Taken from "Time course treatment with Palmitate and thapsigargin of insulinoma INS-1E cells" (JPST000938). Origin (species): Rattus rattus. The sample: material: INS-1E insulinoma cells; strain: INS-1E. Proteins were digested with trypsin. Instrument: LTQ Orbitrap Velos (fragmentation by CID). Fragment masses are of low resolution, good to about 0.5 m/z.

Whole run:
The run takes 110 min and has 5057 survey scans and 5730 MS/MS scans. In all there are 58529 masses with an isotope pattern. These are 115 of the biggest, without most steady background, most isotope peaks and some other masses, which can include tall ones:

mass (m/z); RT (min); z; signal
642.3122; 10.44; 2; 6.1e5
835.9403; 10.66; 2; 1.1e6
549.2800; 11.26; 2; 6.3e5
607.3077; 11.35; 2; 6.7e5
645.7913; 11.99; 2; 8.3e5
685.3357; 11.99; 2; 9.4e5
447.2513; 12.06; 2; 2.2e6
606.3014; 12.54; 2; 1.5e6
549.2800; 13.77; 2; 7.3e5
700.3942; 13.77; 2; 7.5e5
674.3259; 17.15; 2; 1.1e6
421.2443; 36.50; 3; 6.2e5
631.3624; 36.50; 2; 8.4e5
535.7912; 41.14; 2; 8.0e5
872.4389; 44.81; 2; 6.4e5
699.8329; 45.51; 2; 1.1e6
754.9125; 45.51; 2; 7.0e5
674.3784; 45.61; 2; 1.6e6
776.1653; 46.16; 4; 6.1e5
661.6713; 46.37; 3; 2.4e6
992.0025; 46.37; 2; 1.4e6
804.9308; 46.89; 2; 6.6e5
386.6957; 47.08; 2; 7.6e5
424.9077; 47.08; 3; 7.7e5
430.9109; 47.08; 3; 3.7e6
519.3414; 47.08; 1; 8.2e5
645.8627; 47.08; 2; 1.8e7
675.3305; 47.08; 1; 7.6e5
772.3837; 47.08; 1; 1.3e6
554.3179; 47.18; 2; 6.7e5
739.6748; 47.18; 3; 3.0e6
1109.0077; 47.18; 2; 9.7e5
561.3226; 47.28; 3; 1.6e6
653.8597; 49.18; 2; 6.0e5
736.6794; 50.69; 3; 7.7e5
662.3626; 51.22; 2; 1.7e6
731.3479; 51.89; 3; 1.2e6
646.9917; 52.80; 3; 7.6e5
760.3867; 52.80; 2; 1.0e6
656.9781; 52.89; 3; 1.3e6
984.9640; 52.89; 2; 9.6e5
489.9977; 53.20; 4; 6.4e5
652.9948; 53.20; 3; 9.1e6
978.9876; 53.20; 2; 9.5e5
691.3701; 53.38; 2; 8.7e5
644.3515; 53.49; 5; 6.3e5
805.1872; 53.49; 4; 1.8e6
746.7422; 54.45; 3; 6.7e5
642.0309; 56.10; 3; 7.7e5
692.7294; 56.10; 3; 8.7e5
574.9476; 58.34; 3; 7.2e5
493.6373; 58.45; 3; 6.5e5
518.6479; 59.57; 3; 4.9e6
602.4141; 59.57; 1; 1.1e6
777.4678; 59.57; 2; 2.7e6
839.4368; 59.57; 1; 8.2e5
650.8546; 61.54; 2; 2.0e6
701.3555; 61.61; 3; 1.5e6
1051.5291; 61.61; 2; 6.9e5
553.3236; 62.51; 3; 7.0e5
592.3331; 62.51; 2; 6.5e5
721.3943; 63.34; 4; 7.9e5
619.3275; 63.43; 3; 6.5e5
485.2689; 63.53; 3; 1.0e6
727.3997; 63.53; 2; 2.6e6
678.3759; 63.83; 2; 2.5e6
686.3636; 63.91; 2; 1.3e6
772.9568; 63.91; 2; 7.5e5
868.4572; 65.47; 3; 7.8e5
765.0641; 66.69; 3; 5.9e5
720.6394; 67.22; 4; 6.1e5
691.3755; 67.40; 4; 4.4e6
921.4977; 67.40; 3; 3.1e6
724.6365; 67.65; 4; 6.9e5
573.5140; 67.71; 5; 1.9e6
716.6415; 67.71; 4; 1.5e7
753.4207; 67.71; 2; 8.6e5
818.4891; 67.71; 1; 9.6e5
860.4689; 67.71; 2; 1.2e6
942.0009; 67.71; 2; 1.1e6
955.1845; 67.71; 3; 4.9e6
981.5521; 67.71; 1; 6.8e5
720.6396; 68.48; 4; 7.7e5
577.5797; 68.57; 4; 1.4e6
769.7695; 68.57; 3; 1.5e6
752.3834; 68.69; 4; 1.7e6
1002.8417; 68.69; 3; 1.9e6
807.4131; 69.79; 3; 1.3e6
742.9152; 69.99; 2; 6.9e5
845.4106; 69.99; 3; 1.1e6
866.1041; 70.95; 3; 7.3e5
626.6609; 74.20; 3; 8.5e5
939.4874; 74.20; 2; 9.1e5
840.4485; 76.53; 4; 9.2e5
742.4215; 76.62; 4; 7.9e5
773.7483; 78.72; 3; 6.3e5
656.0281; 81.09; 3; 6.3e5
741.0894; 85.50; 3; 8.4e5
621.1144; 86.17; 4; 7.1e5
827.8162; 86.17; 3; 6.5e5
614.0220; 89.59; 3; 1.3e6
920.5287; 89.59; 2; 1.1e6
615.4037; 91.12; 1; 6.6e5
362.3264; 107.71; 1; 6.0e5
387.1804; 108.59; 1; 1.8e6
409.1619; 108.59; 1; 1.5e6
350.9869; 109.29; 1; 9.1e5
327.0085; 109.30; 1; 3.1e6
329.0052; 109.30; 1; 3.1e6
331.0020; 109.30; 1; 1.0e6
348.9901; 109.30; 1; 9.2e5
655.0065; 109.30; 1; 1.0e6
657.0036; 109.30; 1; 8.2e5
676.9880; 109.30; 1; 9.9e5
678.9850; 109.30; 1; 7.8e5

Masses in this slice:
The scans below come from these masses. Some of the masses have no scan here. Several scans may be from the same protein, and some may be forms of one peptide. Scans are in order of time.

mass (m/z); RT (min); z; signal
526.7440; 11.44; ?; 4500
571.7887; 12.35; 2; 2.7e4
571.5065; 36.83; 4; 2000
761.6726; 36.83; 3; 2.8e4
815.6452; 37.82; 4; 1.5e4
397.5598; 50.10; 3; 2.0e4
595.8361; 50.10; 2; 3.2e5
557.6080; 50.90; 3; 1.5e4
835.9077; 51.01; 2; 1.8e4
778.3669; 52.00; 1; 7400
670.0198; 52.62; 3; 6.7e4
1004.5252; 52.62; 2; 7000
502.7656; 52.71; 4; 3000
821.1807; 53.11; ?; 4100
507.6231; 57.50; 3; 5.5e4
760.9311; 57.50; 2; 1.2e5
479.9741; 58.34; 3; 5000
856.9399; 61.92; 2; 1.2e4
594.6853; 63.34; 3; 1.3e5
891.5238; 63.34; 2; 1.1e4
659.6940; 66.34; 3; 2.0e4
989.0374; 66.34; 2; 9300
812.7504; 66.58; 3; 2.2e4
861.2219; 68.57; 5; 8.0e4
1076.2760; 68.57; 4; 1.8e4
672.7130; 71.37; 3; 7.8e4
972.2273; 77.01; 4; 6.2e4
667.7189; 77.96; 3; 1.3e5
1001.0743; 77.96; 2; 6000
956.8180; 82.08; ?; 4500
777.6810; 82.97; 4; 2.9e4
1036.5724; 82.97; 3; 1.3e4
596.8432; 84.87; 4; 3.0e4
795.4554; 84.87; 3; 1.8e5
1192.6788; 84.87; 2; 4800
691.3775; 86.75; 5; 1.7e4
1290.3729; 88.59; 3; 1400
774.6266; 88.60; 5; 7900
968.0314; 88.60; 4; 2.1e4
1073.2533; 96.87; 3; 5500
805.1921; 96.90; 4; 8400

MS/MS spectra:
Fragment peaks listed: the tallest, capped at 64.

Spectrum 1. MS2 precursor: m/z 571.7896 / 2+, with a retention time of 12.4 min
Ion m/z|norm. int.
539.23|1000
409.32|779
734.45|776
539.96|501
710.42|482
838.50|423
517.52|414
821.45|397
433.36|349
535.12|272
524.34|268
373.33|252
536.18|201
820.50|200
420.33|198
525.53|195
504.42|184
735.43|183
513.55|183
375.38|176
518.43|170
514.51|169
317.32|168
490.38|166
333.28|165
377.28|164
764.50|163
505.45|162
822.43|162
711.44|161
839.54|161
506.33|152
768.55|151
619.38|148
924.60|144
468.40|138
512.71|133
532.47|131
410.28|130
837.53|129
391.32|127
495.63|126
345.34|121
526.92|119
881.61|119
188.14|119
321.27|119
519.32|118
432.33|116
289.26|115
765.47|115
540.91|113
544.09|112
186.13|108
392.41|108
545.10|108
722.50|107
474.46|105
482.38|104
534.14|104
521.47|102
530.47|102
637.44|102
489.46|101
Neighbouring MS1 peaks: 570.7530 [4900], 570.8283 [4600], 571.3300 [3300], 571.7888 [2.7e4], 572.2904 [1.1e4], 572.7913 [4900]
Best candidate: (+304.21)-QGEDFSR (prob. 90%)
Assignments: y3-H2O = 391.32, y3 = 409.32, y3 M+1 = 410.28, b1 = 433.36, b2 = 490.38, y4 = 524.34, b3 = 619.38, y6 = 710.42, y6 M+1 = 711.44, b4 = 734.45, b4 M+1 = 735.43, b5 = 881.61

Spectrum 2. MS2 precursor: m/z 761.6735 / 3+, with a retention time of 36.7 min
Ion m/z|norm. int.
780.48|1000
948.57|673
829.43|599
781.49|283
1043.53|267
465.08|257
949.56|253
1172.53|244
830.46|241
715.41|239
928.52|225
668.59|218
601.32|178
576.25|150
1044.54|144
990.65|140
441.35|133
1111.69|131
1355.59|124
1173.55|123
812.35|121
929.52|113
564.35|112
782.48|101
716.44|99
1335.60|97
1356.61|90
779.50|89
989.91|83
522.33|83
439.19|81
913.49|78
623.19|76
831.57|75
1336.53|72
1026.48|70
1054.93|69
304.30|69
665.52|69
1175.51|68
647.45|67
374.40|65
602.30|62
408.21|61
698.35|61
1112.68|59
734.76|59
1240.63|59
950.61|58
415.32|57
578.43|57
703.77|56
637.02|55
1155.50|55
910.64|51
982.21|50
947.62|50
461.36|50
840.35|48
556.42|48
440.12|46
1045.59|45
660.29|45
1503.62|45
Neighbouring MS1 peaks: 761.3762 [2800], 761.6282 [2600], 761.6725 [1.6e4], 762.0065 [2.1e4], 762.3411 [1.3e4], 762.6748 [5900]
Best candidate: (+304.21)-C(+57.02)VTDPAYEDVNNC(+57.02)HER (prob. 99%)
Assignments: y2 = 304.30, y6++ = 415.32, y3 = 441.35, y7++ = 465.08, y8++ = 522.33, b2 = 564.35, y4 = 601.32, y4 M+1 = 602.30, b3-H2O = 647.45, b3 = 665.52, y10++ = 668.59, y5-NH3 = 698.35, y5 = 715.41, y5 M+1 = 716.44, b4 = 780.48, b4 M+1 = 781.49, y6-NH3 = 812.35, y6 = 829.43, y6 M+1 = 830.46, y7 = 928.52, y7 M+1 = 929.52, b6 = 948.57, b6 M+1 = 949.56, b14++ = 990.65, y8-NH3 = 1026.48, y8 = 1043.53, y8 M+1 = 1044.54, b7 = 1111.69, b7 M+1 = 1112.68, y9-NH3 = 1155.50, y9 = 1172.53, y9 M+1 = 1173.55, b8 = 1240.63, y10 = 1335.60, y10 M+1 = 1336.53, b9 = 1355.59, b9 M+1 = 1356.61, y12 = 1503.62

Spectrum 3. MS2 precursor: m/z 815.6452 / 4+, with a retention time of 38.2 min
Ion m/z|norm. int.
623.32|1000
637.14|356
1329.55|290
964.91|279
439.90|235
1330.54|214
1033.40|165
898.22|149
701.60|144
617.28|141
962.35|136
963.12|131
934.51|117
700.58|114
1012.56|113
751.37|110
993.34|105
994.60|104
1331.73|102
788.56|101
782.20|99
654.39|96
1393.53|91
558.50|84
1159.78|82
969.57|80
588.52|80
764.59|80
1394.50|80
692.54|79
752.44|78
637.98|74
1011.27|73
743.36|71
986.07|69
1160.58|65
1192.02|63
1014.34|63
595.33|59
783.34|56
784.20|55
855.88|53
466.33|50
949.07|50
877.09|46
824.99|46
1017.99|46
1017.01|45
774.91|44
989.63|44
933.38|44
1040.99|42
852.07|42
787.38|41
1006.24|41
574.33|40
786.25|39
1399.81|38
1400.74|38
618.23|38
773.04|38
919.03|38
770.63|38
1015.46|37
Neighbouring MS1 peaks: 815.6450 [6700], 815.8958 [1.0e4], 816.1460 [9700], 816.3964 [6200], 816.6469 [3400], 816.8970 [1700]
Best candidate: no peptide assigned

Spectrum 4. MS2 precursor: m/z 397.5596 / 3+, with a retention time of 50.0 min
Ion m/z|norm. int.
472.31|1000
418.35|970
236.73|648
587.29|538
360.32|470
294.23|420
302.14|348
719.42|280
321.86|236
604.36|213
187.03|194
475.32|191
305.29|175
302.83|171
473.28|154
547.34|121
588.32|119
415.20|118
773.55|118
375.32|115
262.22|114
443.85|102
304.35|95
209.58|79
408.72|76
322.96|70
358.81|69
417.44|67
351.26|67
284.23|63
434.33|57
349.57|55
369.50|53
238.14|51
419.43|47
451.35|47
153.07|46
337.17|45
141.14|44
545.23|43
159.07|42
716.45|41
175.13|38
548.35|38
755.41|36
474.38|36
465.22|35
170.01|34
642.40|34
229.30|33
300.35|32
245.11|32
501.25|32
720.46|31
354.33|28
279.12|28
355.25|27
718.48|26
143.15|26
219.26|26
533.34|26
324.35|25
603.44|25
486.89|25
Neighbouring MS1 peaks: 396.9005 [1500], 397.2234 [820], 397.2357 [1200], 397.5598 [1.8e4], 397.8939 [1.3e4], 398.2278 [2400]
Best candidate: (+304.21)-LGEDPLSR (prob. 99%)
Assignments: y1 = 175.13, y4++ = 236.73, y2-NH3 = 245.11, y2 = 262.22, y5++ = 294.23, b3++ = 302.83, y6++ = 358.81, b4++ = 360.32, y3 = 375.32, b5++ = 408.72, b1 = 418.35, b1 M+1 = 419.43, y4 = 472.31, y4 M+1 = 473.28, b2 = 475.32, y5 = 587.29, y5 M+1 = 588.32, b3 = 604.36, y6 = 716.45, b4 = 719.42, b4 M+1 = 720.46, y7 = 773.55

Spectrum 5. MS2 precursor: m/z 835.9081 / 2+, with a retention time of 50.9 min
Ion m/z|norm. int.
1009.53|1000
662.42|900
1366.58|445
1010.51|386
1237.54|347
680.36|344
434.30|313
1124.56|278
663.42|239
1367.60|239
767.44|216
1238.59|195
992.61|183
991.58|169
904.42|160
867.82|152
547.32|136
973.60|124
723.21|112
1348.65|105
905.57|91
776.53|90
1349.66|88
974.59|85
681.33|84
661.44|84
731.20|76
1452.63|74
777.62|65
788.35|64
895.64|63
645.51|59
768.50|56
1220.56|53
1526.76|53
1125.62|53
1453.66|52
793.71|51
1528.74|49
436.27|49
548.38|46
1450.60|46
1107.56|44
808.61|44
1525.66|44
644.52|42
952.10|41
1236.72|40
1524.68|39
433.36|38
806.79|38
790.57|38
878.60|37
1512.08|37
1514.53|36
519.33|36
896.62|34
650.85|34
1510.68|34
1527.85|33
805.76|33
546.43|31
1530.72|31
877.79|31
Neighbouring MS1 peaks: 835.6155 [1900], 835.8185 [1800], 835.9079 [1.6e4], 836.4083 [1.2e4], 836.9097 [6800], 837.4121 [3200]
Best candidate: (+304.21)-ELDNQSPFTC(+57.02)R (prob. 99%)
Assignments: b1 = 434.30, y3 = 436.27, a2 = 519.33, b2 = 547.32, b2 M+1 = 548.38, b3-H2O = 644.52, b3 = 662.42, b3 M+1 = 663.42, y5 = 680.36, y5 M+1 = 681.33, y6 = 767.44, y6 M+1 = 768.50, b4 = 776.53, b5 = 904.42, b5 M+1 = 905.57, b6-H2O = 973.60, b6-H2O M+1 = 974.59, b6 = 991.58, y8 = 1009.53, y8 M+1 = 1010.51, y9-NH3 = 1107.56, y9 = 1124.56, y9 M+1 = 1125.62, y10-NH3 = 1220.56, y10 = 1237.54, y10 M+1 = 1238.59

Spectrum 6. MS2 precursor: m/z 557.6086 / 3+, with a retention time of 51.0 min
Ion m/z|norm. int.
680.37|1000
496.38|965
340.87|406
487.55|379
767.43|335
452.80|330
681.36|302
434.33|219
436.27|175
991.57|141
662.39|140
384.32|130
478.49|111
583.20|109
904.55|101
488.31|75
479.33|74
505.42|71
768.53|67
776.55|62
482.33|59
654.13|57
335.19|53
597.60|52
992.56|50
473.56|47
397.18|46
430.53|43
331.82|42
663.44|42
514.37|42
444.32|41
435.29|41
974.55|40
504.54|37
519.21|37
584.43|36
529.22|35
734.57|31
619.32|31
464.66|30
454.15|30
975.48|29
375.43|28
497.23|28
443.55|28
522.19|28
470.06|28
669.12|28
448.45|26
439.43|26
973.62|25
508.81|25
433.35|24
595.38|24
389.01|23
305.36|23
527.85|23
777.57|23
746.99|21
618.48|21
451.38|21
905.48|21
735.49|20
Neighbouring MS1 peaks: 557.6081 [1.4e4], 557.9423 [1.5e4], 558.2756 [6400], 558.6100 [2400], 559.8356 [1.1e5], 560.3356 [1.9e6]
Same neutral mass as scan 5, in a different charge state and at about the same time. Shared peaks include that scan's b1, b3, b4, b5, b6, y3, y5 and y6.
Best candidate: (+304.21)-ELDNQSPFTC(+57.02)R (prob. 99%)
Assignments: y2 = 335.19, y5++ = 340.87, y6++ = 384.32, b1 = 434.33, b1 M+1 = 435.29, y3 = 436.27, b5++ = 452.80, b6-H2O++ = 487.55, b6++ = 496.38, y8++ = 505.42, y4 = 583.20, y10++ = 619.32, b3 = 662.39, b3 M+1 = 663.44, y5 = 680.37, y5 M+1 = 681.36, y6 = 767.43, y6 M+1 = 768.53, b4 = 776.55, b4 M+1 = 777.57, b5 = 904.55, b5 M+1 = 905.48, b6 = 991.57, b6 M+1 = 992.56

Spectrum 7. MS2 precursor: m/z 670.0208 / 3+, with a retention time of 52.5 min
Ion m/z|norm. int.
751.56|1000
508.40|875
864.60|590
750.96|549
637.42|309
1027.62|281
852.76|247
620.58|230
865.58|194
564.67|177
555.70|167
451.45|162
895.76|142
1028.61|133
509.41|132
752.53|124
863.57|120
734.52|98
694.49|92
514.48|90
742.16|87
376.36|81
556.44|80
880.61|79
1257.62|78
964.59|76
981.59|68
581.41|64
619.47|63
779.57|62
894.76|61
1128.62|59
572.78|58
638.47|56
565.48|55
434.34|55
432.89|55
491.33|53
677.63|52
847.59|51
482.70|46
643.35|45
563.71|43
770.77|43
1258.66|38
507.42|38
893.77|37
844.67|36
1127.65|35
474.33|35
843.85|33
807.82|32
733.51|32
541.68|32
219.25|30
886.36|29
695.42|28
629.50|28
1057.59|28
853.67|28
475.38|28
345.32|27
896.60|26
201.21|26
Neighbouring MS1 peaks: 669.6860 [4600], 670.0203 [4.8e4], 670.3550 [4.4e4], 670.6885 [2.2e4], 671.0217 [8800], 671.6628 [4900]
Best candidate: (+304.21)-EM(+15.99)LGLYTENEGK(+304.21) (prob. 99%)
Assignments: y4++ or b4++ = 376.36, y1 = 451.45, y2 = 508.40, y2 M+1 = 509.41, b6++ = 514.48, b7++ or y7-NH3++ = 564.67, y7++ = 572.78, b2 = 581.41, y3-H2O = 619.47, b8-H2O++ or y8-H2O++ = 620.58, y3 = 637.42, y3 M+1 = 638.47, b3 = 694.49, b3 M+1 = 695.42, y4-NH3 = 734.52, b10-H2O++ = 742.16, b10++ = 750.96, y4 or b4 = 751.56, y5-NH3 = 863.57, b5 = 864.60, b5 M+1 = 865.58, y5 = 880.61, y6 = 981.59, b6 = 1027.62, b6 M+1 = 1028.61, b7 = 1128.62

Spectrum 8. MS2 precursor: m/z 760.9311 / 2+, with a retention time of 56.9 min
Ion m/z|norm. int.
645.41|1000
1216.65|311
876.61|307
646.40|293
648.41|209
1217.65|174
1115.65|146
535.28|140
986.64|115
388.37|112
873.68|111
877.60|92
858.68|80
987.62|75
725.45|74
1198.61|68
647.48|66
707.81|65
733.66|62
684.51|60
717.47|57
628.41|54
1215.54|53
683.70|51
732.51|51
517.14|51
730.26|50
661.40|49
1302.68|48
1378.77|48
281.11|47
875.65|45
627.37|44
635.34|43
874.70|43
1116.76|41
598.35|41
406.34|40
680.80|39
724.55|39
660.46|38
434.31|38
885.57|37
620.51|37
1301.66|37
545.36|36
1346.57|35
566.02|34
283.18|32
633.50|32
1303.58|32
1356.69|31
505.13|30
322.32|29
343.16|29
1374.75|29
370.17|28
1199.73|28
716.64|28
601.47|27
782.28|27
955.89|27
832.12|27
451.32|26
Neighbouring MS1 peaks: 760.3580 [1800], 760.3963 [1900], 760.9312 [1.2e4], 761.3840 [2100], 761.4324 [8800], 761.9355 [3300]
Best candidate: (+304.21)-TELIDGNTVVR (prob. 98%)
Assignments: b1 = 406.34, b2 = 535.28, a3 = 620.51, y6-H2O = 627.37, y6-NH3 = 628.41, y6 = 645.41, y6 M+1 = 646.40, b3 = 648.41, y8 = 873.68, y8 M+1 = 874.70, b5 = 876.61, b5 M+1 = 877.60, y9 = 986.64, y9 M+1 = 987.62, y10 = 1115.65, y10 M+1 = 1116.76

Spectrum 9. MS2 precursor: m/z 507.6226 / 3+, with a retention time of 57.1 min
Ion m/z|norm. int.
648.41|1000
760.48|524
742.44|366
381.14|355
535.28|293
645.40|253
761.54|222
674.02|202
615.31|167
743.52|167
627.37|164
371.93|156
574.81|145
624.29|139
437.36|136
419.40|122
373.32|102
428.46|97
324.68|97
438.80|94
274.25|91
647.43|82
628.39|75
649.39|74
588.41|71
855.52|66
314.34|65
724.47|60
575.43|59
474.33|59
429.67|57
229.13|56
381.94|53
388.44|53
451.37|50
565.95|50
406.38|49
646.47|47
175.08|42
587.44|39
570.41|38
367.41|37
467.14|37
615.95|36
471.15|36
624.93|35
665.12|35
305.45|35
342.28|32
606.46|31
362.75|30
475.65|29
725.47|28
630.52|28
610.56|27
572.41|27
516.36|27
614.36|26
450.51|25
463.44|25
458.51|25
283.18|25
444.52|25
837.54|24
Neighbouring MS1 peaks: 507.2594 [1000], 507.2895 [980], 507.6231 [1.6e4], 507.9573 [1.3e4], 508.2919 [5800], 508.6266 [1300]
Same neutral mass as scan 8, at another charge and at about the same time. Shared peaks include scan 8's b1, b2, b3 and y6.
Best candidate: (+304.21)-TELIDGNTVVR (prob. 99%)
Assignments: y1 = 175.08, y2 = 274.25, y7-H2O++ = 371.93, y3 = 373.32, y7++ = 381.14, b1 = 406.38, y8-H2O++ = 428.46, y8++ = 437.36, b5++ = 438.80, y4 = 474.33, b2 = 535.28, y5-H2O = 570.41, b8++ = 574.81, y5 = 588.41, b9-H2O++ = 615.31, b9++ = 624.29, y6-H2O = 627.37, y6 = 645.40, y6 M+1 = 646.47, b3 = 648.41, b3 M+1 = 649.39, b10++ = 674.02, y7 = 760.48

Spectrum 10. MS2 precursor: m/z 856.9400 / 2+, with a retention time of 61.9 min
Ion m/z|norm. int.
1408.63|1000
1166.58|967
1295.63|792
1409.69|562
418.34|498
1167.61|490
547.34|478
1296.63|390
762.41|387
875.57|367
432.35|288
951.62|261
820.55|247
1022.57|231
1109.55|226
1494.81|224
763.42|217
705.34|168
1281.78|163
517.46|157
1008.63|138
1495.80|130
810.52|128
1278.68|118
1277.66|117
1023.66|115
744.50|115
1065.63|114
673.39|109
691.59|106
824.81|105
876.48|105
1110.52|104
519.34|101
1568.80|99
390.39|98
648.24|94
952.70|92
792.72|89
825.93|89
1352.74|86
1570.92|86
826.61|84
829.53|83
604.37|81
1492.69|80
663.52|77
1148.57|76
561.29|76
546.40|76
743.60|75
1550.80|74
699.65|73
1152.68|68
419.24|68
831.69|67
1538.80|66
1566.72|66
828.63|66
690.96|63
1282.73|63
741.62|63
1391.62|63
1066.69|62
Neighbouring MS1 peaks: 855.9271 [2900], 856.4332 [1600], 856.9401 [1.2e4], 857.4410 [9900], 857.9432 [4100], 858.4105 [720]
Best candidate: (+304.21)-LEGSFLGGSEAGER (prob. 99%)
Assignments: a1 = 390.39, b1 = 418.34, b1 M+1 = 419.24, y4 = 432.35, a2 = 519.34, y11-H2O++ = 546.40, b2 = 547.34, y5 = 561.29, b3 = 604.37, y6 or y13++ = 648.24, a4 = 663.52, b4-H2O = 673.39, b4 = 691.59, y7 = 705.34, y8 = 762.41, y8 M+1 = 763.42, a5 = 810.52, b5-H2O = 820.55, y9 = 875.57, y9 M+1 = 876.48, b6 = 951.62, b6 M+1 = 952.70, b7 = 1008.63, y10 = 1022.57, y10 M+1 = 1023.66, b8 = 1065.63, b8 M+1 = 1066.69, y11 = 1109.55, y11 M+1 = 1110.52, y12-H2O = 1148.57, b9 = 1152.68, y12 = 1166.58, y12 M+1 = 1167.61, y13-H2O = 1277.66, y13-NH3 = 1278.68, b10 = 1281.78, b10 M+1 = 1282.73, y13 = 1295.63, y13 M+1 = 1296.63, b11 = 1352.74, b12-H2O = 1391.62, b13 = 1538.80

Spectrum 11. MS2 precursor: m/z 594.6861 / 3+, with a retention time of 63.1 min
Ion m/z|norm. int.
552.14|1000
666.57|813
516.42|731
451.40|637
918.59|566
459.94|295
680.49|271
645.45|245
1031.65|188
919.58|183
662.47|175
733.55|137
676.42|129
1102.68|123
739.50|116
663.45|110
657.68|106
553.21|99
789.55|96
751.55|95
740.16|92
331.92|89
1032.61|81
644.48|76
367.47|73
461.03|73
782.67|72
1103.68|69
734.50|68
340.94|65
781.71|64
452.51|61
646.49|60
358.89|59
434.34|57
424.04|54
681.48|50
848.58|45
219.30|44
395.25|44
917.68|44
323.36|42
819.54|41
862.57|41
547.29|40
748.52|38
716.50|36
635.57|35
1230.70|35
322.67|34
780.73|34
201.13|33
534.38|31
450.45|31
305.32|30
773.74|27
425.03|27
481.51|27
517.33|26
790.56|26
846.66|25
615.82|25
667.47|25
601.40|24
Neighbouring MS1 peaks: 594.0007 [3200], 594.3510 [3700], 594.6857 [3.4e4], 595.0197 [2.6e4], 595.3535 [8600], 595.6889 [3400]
Best candidate: (+304.21)-ELELELAQTK(+304.21) (prob. 99%)
Assignments: y3++ = 340.94, y1 = 451.40, y1 M+1 = 452.51, b5++ = 459.94, b6++ = 516.42, y2-H2O = 534.38, b2 = 547.29, b7++ = 552.14, b9-H2O++ = 657.68, y3-H2O = 662.47, b9++ = 666.57, b3 = 676.42, y3 = 680.49, y3 M+1 = 681.48, y4-H2O = 733.55, y4 = 751.55, b4 = 789.55, b4 M+1 = 790.56, b5 = 918.59, b5 M+1 = 919.58, b6 = 1031.65, b6 M+1 = 1032.61, b7 = 1102.68, b7 M+1 = 1103.68, b8 = 1230.70

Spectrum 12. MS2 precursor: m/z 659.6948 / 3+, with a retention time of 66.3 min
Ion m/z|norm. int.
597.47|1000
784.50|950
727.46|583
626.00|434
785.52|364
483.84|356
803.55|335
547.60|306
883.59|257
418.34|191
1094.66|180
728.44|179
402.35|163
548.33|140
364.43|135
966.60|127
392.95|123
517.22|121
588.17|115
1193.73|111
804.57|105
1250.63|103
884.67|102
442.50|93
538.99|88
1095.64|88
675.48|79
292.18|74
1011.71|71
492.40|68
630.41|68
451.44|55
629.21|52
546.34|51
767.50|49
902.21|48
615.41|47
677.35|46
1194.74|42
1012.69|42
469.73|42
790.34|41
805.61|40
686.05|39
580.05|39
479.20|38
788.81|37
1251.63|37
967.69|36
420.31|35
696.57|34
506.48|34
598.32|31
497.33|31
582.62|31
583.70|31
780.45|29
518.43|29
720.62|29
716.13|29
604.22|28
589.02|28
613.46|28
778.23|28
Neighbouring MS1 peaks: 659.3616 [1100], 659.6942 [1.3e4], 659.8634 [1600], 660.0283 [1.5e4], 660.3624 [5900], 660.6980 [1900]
Best candidate: (+304.21)-IEQQYQVGPLDLNR (prob. 99%)
Assignments: y6++ = 364.43, y7++ = 392.95, y3 = 402.35, b1 = 418.34, y8++ = 442.50, b5++ = 483.84, y9++ = 506.48, y4 = 517.22, y10++ = 588.17, b7++ = 597.47, y5-NH3 = 613.46, b8++ = 626.00, y5 = 630.41, b3 = 675.48, y12++ = 716.13, y6 = 727.46, y6 M+1 = 728.44, y7-NH3 = 767.50, y13++ = 780.45, y7 = 784.50, y7 M+1 = 785.52, b4 = 803.55, b4 M+1 = 804.57, y8 = 883.59, y8 M+1 = 884.67, b13++ = 902.21, b5 = 966.60, b5 M+1 = 967.69, y9 = 1011.71, y9 M+1 = 1012.69, b6 = 1094.66, b6 M+1 = 1095.64, b7 = 1193.73, b7 M+1 = 1194.74, b8 = 1250.63, b8 M+1 = 1251.63

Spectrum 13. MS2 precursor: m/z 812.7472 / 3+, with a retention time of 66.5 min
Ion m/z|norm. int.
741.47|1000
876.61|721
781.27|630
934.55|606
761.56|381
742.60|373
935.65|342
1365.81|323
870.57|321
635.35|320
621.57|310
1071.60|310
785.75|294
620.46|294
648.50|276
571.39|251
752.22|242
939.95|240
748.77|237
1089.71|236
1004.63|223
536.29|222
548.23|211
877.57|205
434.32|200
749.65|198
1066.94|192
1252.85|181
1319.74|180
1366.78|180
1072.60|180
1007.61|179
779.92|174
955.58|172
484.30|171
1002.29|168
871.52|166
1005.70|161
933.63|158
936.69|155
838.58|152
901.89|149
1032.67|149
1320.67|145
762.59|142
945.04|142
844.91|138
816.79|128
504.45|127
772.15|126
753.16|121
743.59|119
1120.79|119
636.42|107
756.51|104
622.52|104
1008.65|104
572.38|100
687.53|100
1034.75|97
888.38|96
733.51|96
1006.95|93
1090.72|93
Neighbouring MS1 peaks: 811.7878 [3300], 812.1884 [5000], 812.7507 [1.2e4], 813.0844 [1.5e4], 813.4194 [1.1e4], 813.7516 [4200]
Best candidate: (+304.21)-ETLLN(+0.98)GVGYLHEGLSPM(+15.99)ER (prob. 80%); or (+304.21)-ETLLN(+0.98)GVGYLHEGLSP(+15.99)MER (prob. 20%)
The site of the modification is ambiguous.
Assignments for the leading candidate: b1 = 434.32, y9++ = 536.29, y4 = 548.23, a3 = 620.46, y5 = 635.35, y5 M+1 = 636.42, b3 = 648.50, b11++ = 752.22, b4 = 761.56, b4 M+1 = 762.59, y14++ = 781.27, b12++ = 816.79, y15++ = 838.58, b5 = 876.61, b5 M+1 = 877.57, b14++ = 901.89, b6 = 933.63, y8 = 934.55, y8 M+1 = 935.65, b15++ = 945.04, y18++ = 1002.29, b7 = 1032.67, y9 = 1071.60, y9 M+1 = 1072.60, b8 = 1089.71, b8 M+1 = 1090.72, b9 = 1252.85, b10 = 1365.81, b10 M+1 = 1366.78

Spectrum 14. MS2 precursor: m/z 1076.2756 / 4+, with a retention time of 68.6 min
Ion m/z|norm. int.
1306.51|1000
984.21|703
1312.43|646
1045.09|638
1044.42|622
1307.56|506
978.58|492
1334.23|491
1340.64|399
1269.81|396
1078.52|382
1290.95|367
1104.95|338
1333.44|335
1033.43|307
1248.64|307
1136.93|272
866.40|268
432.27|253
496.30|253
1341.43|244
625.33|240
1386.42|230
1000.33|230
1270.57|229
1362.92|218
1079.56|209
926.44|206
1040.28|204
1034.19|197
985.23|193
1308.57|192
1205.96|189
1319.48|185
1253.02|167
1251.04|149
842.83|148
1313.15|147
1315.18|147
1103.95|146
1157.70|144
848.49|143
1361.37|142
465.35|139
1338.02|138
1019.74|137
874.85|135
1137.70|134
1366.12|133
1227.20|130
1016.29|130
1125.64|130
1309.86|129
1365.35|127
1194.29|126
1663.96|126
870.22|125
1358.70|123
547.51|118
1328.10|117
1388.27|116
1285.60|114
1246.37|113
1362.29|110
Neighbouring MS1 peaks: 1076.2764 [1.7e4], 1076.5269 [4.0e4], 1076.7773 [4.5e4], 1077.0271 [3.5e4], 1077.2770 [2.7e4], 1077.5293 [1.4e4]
Best candidate: (+304.21)-C(+57.02)C(+57.02)PGSPDLDK(+304.21)LDVAAM(+15.99)AESLNFEK(+304.21)NDSM(+15.99)SR (prob. 90%)
Assignments: b1 = 465.35, y4 = 496.30, b2 = 625.33, b5-H2O = 848.49, b5 = 866.40, b10++ = 870.22, b11++ = 926.44, b12++ = 984.21, b13++ = 1033.43, b7 = 1078.52, b7 M+1 = 1079.56, b15++ = 1104.95, y7 = 1157.70, b9 = 1306.51, b9 M+1 = 1307.56

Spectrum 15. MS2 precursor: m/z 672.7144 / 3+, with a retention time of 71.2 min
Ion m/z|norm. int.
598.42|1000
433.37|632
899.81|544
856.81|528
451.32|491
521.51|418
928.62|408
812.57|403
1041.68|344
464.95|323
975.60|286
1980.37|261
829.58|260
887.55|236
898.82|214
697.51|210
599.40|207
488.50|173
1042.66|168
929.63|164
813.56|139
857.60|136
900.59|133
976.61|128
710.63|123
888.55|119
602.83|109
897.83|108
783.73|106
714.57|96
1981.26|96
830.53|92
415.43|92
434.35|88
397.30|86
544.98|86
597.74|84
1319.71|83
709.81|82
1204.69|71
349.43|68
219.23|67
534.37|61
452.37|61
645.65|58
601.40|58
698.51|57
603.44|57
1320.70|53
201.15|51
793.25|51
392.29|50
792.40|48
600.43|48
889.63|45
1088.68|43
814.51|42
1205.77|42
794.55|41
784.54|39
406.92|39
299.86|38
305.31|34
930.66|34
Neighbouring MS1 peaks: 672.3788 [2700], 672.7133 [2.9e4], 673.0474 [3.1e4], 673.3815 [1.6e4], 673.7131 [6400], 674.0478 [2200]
Best candidate: (+304.21)-QPALDVLYDVM(+15.99)K(+304.21) (prob. 99%)
Assignments: y2++ = 299.86, y3++ = 349.43, y4++ = 406.92, b5++ = 415.43, b1 = 433.37, y1 = 451.32, y1 M+1 = 452.37, b6++ = 464.95, y5++ = 488.50, b7++ = 521.51, y6++ = 544.98, y2 = 598.42, y2 M+1 = 599.40, b3 = 601.40, b8++ = 602.83, y3 = 697.51, y3 M+1 = 698.51, b10++ = 709.81, b4 = 714.57, b11++ or y11-H2O++ = 783.73, y11++ = 792.40, y4-H2O = 794.55, y4 = 812.57, y4 M+1 = 813.56, b5 = 829.58, b5 M+1 = 830.53, b6 = 928.62, b6 M+1 = 929.63, y5 = 975.60, y5 M+1 = 976.61, b7 = 1041.68, b7 M+1 = 1042.66, y6 = 1088.68, b8 = 1204.69, b8 M+1 = 1205.77, b9 = 1319.71, b9 M+1 = 1320.70

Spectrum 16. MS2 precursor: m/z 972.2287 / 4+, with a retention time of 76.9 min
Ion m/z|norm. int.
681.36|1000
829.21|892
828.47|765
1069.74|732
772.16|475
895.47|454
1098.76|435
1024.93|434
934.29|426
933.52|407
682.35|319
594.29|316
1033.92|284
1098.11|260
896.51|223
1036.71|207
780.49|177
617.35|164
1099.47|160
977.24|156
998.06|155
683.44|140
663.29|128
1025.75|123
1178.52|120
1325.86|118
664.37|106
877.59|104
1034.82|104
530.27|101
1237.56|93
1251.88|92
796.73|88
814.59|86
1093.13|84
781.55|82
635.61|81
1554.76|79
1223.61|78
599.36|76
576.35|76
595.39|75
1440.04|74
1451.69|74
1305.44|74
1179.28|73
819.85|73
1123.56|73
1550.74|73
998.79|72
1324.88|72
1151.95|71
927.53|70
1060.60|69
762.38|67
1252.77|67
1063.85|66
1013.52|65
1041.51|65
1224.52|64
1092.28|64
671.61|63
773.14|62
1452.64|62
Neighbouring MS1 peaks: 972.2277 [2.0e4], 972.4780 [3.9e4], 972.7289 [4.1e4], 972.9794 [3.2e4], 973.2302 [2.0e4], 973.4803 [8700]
Best candidate: (+304.21)-K(+304.21)LM(+15.99)SANASDLPLSIEC(+57.02)FMNDIDVSGTM(+31.99)NR (prob. 30%)
Assignments: b6++ = 635.61, b9++ = 772.16, b10++ = 828.47, b12++ = 933.52, b13++ = 977.24, b14++ = 1033.92, b15++ = 1098.11, b16++ = 1178.52, b17++ = 1251.88

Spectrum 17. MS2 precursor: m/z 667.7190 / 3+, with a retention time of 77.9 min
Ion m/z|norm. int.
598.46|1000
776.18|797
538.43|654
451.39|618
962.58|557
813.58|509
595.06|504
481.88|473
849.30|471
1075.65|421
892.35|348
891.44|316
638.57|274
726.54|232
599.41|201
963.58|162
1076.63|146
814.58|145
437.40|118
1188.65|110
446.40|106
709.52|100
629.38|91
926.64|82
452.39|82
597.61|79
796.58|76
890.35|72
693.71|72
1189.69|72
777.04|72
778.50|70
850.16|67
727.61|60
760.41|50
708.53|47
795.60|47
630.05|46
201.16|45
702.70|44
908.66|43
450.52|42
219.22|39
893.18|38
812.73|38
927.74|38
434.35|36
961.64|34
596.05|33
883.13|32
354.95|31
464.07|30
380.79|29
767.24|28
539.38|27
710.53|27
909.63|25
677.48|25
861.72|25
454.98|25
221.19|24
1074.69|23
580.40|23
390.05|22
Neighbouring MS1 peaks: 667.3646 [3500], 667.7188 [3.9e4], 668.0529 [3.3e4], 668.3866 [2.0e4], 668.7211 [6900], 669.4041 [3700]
Best candidate: (+304.21)-EDQTLALLSQFK(+304.21) (prob. 99%)
Assignments: b5++ = 446.40, y1 = 451.39, y1 M+1 = 452.39, b6++ = 481.88, b7++ = 538.43, y2-H2O = 580.40, b8++ = 595.06, y2 = 598.46, y2 M+1 = 599.41, b9-H2O++ = 629.38, b9++ = 638.57, b3 = 677.48, y3-H2O = 708.53, y3-NH3 = 709.52, y3-NH3 M+1 = 710.53, y3 = 726.54, y3 M+1 = 727.61, b4-H2O = 760.41, b11++ = 776.18, b4 = 778.50, y4-H2O = 795.60, y4-NH3 = 796.58, y4 = 813.58, y4 M+1 = 814.58, b5 = 891.44, y5-H2O = 908.66, y5 = 926.64, y5 M+1 = 927.74, b6 = 962.58, b6 M+1 = 963.58, b7 = 1075.65, b7 M+1 = 1076.63, b8 = 1188.65, b8 M+1 = 1189.69

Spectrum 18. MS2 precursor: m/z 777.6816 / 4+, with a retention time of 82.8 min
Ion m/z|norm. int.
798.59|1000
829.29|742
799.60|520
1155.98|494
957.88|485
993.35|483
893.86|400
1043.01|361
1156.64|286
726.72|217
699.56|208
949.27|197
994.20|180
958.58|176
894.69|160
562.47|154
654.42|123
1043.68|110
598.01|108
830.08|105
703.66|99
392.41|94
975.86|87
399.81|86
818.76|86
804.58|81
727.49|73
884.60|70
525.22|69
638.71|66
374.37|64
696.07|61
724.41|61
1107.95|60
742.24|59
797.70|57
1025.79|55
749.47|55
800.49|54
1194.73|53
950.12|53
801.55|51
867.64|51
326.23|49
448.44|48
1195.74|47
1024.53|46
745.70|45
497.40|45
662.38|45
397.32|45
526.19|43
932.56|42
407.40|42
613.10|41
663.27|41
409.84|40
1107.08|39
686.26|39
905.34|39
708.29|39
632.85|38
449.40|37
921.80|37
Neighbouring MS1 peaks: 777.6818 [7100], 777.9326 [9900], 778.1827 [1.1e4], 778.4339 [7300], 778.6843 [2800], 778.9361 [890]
Best candidate: (+304.21)-SPPLVPEVAQEIPLTLSVDDFRQPR (prob. 99%)
Assignments: b1 = 392.41, b8++ = 562.47, b9++ = 598.01, b4 = 699.56, y5 = 703.66, b11++ = 726.72, b5 = 798.59, b5 M+1 = 799.60, y6 = 818.76, y14++ = 829.29, y15++ = 893.86, y16++ = 957.88, y17++ = 993.35, y18++ = 1043.01, y20++ = 1155.98

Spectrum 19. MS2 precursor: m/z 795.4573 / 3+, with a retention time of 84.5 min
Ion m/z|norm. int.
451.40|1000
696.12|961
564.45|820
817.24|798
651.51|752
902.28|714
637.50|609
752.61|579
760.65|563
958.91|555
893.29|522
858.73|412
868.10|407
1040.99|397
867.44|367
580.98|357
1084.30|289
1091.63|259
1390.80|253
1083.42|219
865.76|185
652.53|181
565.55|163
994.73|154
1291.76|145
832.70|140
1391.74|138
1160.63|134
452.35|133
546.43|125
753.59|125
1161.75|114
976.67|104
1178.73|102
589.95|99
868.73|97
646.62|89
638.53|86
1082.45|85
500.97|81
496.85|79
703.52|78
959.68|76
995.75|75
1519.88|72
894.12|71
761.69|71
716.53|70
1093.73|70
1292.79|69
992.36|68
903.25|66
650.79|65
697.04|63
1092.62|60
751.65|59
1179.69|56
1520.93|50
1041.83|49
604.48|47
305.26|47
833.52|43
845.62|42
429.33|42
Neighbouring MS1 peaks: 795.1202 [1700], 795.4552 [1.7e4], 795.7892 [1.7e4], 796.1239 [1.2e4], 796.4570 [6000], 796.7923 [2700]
Best candidate: (+304.21)-AEVVEC(+57.02)VSLVELTSLK(+304.21) (prob. 99%)
Assignments: y1 = 451.40, y1 M+1 = 452.35, b6++ = 496.85, y2-H2O or b7++ = 546.43, y2 = 564.45, y2 M+1 = 565.55, b8-H2O++ = 580.98, b8++ = 589.95, b3 = 604.48, b9-H2O++ = 637.50, b9++ = 646.62, y3 = 651.51, y3 M+1 = 652.53, b10++ = 696.12, b4 = 703.52, b11-H2O++ = 751.65, y4 = 752.61, y4 M+1 = 753.59, b11++ = 760.65, b12++ = 817.24, y12-H2O++ or b5 = 832.70, b13-H2O++ = 858.73, y5 = 865.76, b13++ = 867.44, b14-H2O++ = 902.28, b15-H2O++ = 958.91, y6-H2O = 976.67, y6 = 994.73, y6 M+1 = 995.75, b7 = 1091.63, b7 M+1 = 1092.62, y7 = 1093.73, b8-H2O = 1160.63, b8-H2O M+1 = 1161.75, b8 = 1178.73, b8 M+1 = 1179.69, b9 = 1291.76, b9 M+1 = 1292.79, b10 = 1390.80, b10 M+1 = 1391.74, b11 = 1519.88, b11 M+1 = 1520.93

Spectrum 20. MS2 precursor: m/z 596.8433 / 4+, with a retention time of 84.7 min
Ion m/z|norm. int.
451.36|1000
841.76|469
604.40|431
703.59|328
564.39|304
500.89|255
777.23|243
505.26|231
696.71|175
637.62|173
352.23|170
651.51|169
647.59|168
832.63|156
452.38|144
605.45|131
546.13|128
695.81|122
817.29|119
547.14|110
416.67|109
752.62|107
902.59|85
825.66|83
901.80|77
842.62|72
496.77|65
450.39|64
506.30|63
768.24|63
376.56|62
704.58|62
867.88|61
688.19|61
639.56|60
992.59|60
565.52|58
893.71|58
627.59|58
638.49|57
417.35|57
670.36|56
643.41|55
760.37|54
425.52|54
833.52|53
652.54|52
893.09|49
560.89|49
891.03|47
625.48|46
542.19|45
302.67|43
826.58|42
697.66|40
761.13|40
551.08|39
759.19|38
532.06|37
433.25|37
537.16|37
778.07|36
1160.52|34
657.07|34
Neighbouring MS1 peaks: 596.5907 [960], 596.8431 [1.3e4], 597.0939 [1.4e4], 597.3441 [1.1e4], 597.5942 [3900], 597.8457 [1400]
The same neutral mass as scan 19, at another charge and at about the same time. Recurring here: scan 19's b4, b10++, b12++, y1, y2, y3 and y4.
Best candidate: (+304.21)-AEVVEC(+57.02)VSLVELTSLK(+304.21) (prob. 99%)
Assignments: b4++ = 352.23, y1 = 451.36, y1 M+1 = 452.38, b2 = 505.26, b2 M+1 = 506.30, y2 = 564.39, y2 M+1 = 565.52, b9-H2O++ = 637.62, y9++ = 647.59, y3 = 651.51, y3 M+1 = 652.54, b10++ = 695.81, b4 = 703.59, b4 M+1 = 704.58, y4 = 752.62, y11++ = 777.23, b12++ = 817.29, b5 or y12-H2O++ = 832.63, y12++ = 841.76, y13++ = 891.03, b6 = 992.59

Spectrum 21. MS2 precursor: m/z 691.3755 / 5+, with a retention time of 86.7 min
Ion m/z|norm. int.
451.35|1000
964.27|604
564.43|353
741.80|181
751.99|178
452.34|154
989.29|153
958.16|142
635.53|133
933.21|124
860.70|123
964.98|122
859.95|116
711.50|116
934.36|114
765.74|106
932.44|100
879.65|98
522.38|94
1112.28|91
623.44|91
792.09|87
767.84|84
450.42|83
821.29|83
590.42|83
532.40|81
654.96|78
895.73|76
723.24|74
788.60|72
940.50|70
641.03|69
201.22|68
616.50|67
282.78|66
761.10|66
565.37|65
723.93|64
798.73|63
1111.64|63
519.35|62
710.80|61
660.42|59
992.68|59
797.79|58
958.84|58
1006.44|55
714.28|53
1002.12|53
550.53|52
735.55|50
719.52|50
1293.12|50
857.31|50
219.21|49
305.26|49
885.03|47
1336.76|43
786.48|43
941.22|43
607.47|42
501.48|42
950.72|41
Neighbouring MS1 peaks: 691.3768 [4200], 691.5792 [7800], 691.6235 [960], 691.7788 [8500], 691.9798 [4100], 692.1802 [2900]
Best candidate: (+304.21)-TIAEC(+57.02)LADELINAAK(+304.21)GSSN(+0.98)SYAIK(+304.21) (prob. 55%); or (+304.21)-TIAEC(+57.02)LADELIN(+0.98)AAK(+304.21)GSSNSYAIK(+304.21) (prob. 20%); or (+304.21)-TIAEC(+57.02)LADELINAAK(+304.21)GSSNSYAIK(+304.21) selected as M+1 (prob. 5%)
Assignments for the leading candidate: y2++ = 282.78, y1 = 451.35, y1 M+1 = 452.34, b2 = 519.35, b7++ = 532.40, y2 = 564.43, y2 M+1 = 565.37, b3 = 590.42, y9++ = 616.50, y3 = 635.53, b4 = 719.52, y4 = 798.73, y18+++ = 821.29, b13++ = 859.95, b5 = 879.65, b6 = 992.68, b15++ = 1111.64

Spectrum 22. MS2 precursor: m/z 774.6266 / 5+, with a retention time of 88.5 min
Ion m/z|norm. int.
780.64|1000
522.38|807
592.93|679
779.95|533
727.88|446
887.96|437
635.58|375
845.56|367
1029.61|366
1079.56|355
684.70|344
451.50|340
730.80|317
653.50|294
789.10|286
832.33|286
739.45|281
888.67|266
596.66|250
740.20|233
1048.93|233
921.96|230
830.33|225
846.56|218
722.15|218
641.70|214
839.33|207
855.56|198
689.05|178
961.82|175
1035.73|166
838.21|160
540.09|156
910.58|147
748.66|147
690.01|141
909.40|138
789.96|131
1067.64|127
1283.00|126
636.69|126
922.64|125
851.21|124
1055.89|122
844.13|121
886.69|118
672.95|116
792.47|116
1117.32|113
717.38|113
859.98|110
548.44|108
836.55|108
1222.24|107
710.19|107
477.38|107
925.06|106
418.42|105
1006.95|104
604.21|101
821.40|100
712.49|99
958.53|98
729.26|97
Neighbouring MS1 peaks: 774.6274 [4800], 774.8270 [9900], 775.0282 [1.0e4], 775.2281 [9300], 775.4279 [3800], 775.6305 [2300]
Best candidate: (+304.21)-LSTVASTDILATVLEEM(+15.99)PPFPERESSILAK(+304.21) (prob. 99%)
Assignments: b1 = 418.42, y1 = 451.50, a2 = 477.38, y2 = 522.38, y3 = 635.58, y3 M+1 = 636.69, y15+++ = 684.70, y4 = 748.66, b6-H2O or b14++ = 845.56, y6 = 922.64, y14++ = 961.82, y26+++ = 1055.89, b8 = 1079.56, y20++ = 1283.00

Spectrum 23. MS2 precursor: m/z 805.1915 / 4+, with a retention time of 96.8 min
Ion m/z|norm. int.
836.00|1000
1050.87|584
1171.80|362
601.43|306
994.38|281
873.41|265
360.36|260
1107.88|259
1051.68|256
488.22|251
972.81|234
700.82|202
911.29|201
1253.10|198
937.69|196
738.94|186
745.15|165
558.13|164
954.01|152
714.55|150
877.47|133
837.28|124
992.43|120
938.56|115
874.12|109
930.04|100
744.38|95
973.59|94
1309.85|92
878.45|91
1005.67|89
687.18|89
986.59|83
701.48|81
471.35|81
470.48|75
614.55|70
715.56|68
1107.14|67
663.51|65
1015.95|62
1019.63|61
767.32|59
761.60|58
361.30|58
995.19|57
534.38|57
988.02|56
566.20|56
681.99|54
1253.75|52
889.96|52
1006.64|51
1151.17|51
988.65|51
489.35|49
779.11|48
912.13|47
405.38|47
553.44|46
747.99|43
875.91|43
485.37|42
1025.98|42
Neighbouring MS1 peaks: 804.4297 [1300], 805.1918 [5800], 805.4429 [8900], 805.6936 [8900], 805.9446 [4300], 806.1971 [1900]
Best candidate: (+304.21)-QAAAQEERLADLASDLLLQYLLQGGAR (prob. 99%)
Assignments: y4 = 360.36, y4 M+1 = 361.30, a1 = 405.38, y5-NH3 = 471.35, y5 = 488.22, y5 M+1 = 489.35, y6 = 601.43, b10++ = 687.18, y7 = 714.55, y7 M+1 = 715.56, b11++ = 744.38, y8 = 877.47, y8 M+1 = 878.45, b15++ = 937.69, y9-NH3 = 988.65, b16++ = 994.38, y9 = 1005.67, y9 M+1 = 1006.64, y19++ = 1015.95, b17++ = 1050.87, b18++ = 1107.14, b20++ = 1253.10

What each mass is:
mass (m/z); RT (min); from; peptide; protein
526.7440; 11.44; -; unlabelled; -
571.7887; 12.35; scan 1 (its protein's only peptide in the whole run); (+304.21)-QGEDFSR; Golim4 (rests on one peptide)
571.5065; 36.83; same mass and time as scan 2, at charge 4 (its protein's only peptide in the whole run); (+304.21)-C(+57.02)VTDPAYEDVNNC(+57.02)HER; Xab2 (rests on one peptide)
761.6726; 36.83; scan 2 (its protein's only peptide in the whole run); (+304.21)-C(+57.02)VTDPAYEDVNNC(+57.02)HER; Xab2 (rests on one peptide)
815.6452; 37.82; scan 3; unlabelled; -
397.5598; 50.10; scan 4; (+304.21)-LGEDPLSR; Eif3a
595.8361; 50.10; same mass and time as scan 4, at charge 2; (+304.21)-LGEDPLSR; Eif3a
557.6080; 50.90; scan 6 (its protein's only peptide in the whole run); (+304.21)-ELDNQSPFTC(+57.02)R; A1bg (rests on one peptide)
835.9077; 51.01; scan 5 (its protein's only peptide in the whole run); (+304.21)-ELDNQSPFTC(+57.02)R; A1bg (rests on one peptide)
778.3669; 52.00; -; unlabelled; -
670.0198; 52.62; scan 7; (+304.21)-EM(+15.99)LGLYTENEGK(+304.21); Hspa4
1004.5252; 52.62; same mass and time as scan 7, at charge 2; (+304.21)-EM(+15.99)LGLYTENEGK(+304.21); Hspa4
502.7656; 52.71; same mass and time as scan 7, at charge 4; (+304.21)-EM(+15.99)LGLYTENEGK(+304.21); Hspa4
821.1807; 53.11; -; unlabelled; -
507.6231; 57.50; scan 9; (+304.21)-TELIDGNTVVR; Esrp1
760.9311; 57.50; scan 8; (+304.21)-TELIDGNTVVR; Esrp1
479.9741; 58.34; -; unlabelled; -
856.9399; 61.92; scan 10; (+304.21)-LEGSFLGGSEAGER; Vgf
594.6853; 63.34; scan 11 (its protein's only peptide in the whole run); (+304.21)-ELELELAQTK(+304.21); Rabgap1 (rests on one peptide)
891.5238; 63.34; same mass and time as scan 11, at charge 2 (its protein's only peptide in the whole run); (+304.21)-ELELELAQTK(+304.21); Rabgap1 (rests on one peptide)
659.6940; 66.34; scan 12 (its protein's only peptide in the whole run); (+304.21)-IEQQYQVGPLDLNR; Man2b2 (rests on one peptide)
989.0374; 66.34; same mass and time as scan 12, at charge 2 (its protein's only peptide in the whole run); (+304.21)-IEQQYQVGPLDLNR; Man2b2 (rests on one peptide)
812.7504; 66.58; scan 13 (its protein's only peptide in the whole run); (+304.21)-ETLLN(+0.98)GVGYLHEGLSPM(+15.99)ER (site uncertain); Snrnp200 (rests on one peptide)
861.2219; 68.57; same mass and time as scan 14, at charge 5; (+304.21)-C(+57.02)C(+57.02)PGSPDLDK(+304.21)LDVAAM(+15.99)AESLNFEK(+304.21)NDSM(+15.99)SR; Esrp1
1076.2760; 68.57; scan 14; (+304.21)-C(+57.02)C(+57.02)PGSPDLDK(+304.21)LDVAAM(+15.99)AESLNFEK(+304.21)NDSM(+15.99)SR; Esrp1
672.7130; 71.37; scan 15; (+304.21)-QPALDVLYDVM(+15.99)K(+304.21); Eif3a
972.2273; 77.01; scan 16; (+304.21)-K(+304.21)LM(+15.99)SANASDLPLSIEC(+57.02)FMNDIDVSGTM(+31.99)NR (only a guess); Hspa4, if the peptide is right
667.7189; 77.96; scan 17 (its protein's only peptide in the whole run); (+304.21)-EDQTLALLSQFK(+304.21); Cwc27 (rests on one peptide)
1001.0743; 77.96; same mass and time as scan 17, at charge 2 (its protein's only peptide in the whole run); (+304.21)-EDQTLALLSQFK(+304.21); Cwc27 (rests on one peptide)
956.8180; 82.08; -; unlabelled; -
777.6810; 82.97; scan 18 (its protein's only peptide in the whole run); (+304.21)-SPPLVPEVAQEIPLTLSVDDFRQPR; Ocln (rests on one peptide)
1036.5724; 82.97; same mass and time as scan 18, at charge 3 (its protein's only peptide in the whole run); (+304.21)-SPPLVPEVAQEIPLTLSVDDFRQPR; Ocln (rests on one peptide)
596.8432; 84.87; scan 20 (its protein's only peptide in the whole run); (+304.21)-AEVVEC(+57.02)VSLVELTSLK(+304.21); Aprt (rests on one peptide)
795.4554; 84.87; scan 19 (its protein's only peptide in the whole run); (+304.21)-AEVVEC(+57.02)VSLVELTSLK(+304.21); Aprt (rests on one peptide)
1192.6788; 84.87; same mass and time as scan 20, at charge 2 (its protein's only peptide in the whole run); (+304.21)-AEVVEC(+57.02)VSLVELTSLK(+304.21); Aprt (rests on one peptide)
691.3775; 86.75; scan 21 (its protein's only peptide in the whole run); (+304.21)-TIAEC(+57.02)LADELINAAK(+304.21)GSSN(+0.98)SYAIK(+304.21) (uncertain); Rps5, if the peptide is right (rests on one peptide)
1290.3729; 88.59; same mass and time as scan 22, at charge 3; (+304.21)-LSTVASTDILATVLEEM(+15.99)PPFPERESSILAK(+304.21); Ap2a2
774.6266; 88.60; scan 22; (+304.21)-LSTVASTDILATVLEEM(+15.99)PPFPERESSILAK(+304.21); Ap2a2
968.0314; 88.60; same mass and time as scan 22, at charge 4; (+304.21)-LSTVASTDILATVLEEM(+15.99)PPFPERESSILAK(+304.21); Ap2a2
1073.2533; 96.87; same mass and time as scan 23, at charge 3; (+304.21)-QAAAQEERLADLASDLLLQYLLQGGAR; Vgf
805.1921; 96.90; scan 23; (+304.21)-QAAAQEERLADLASDLLLQYLLQGGAR; Vgf

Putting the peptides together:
- Scans 4 and 15: 2 peptides of Eukaryotic translation initiation factor 3 subunit A (Eif3a, Q1JU68, Rattus norvegicus). These scans cover residues 25-36 and 878-885 of its 1354 residues.
- Scans 8, 9 and 14: 2 peptides of Epithelial splicing regulatory protein 1 (Esrp1, B2RYD2, Rattus norvegicus). These scans cover residues 146-175 and 218-228 of its 677 residues.
- Scans 10 and 23: 2 peptides of Neurosecretory protein VGF (Vgf, P20156, Rattus norvegicus). These scans cover residues 285-298 and 319-345 of its 617 residues.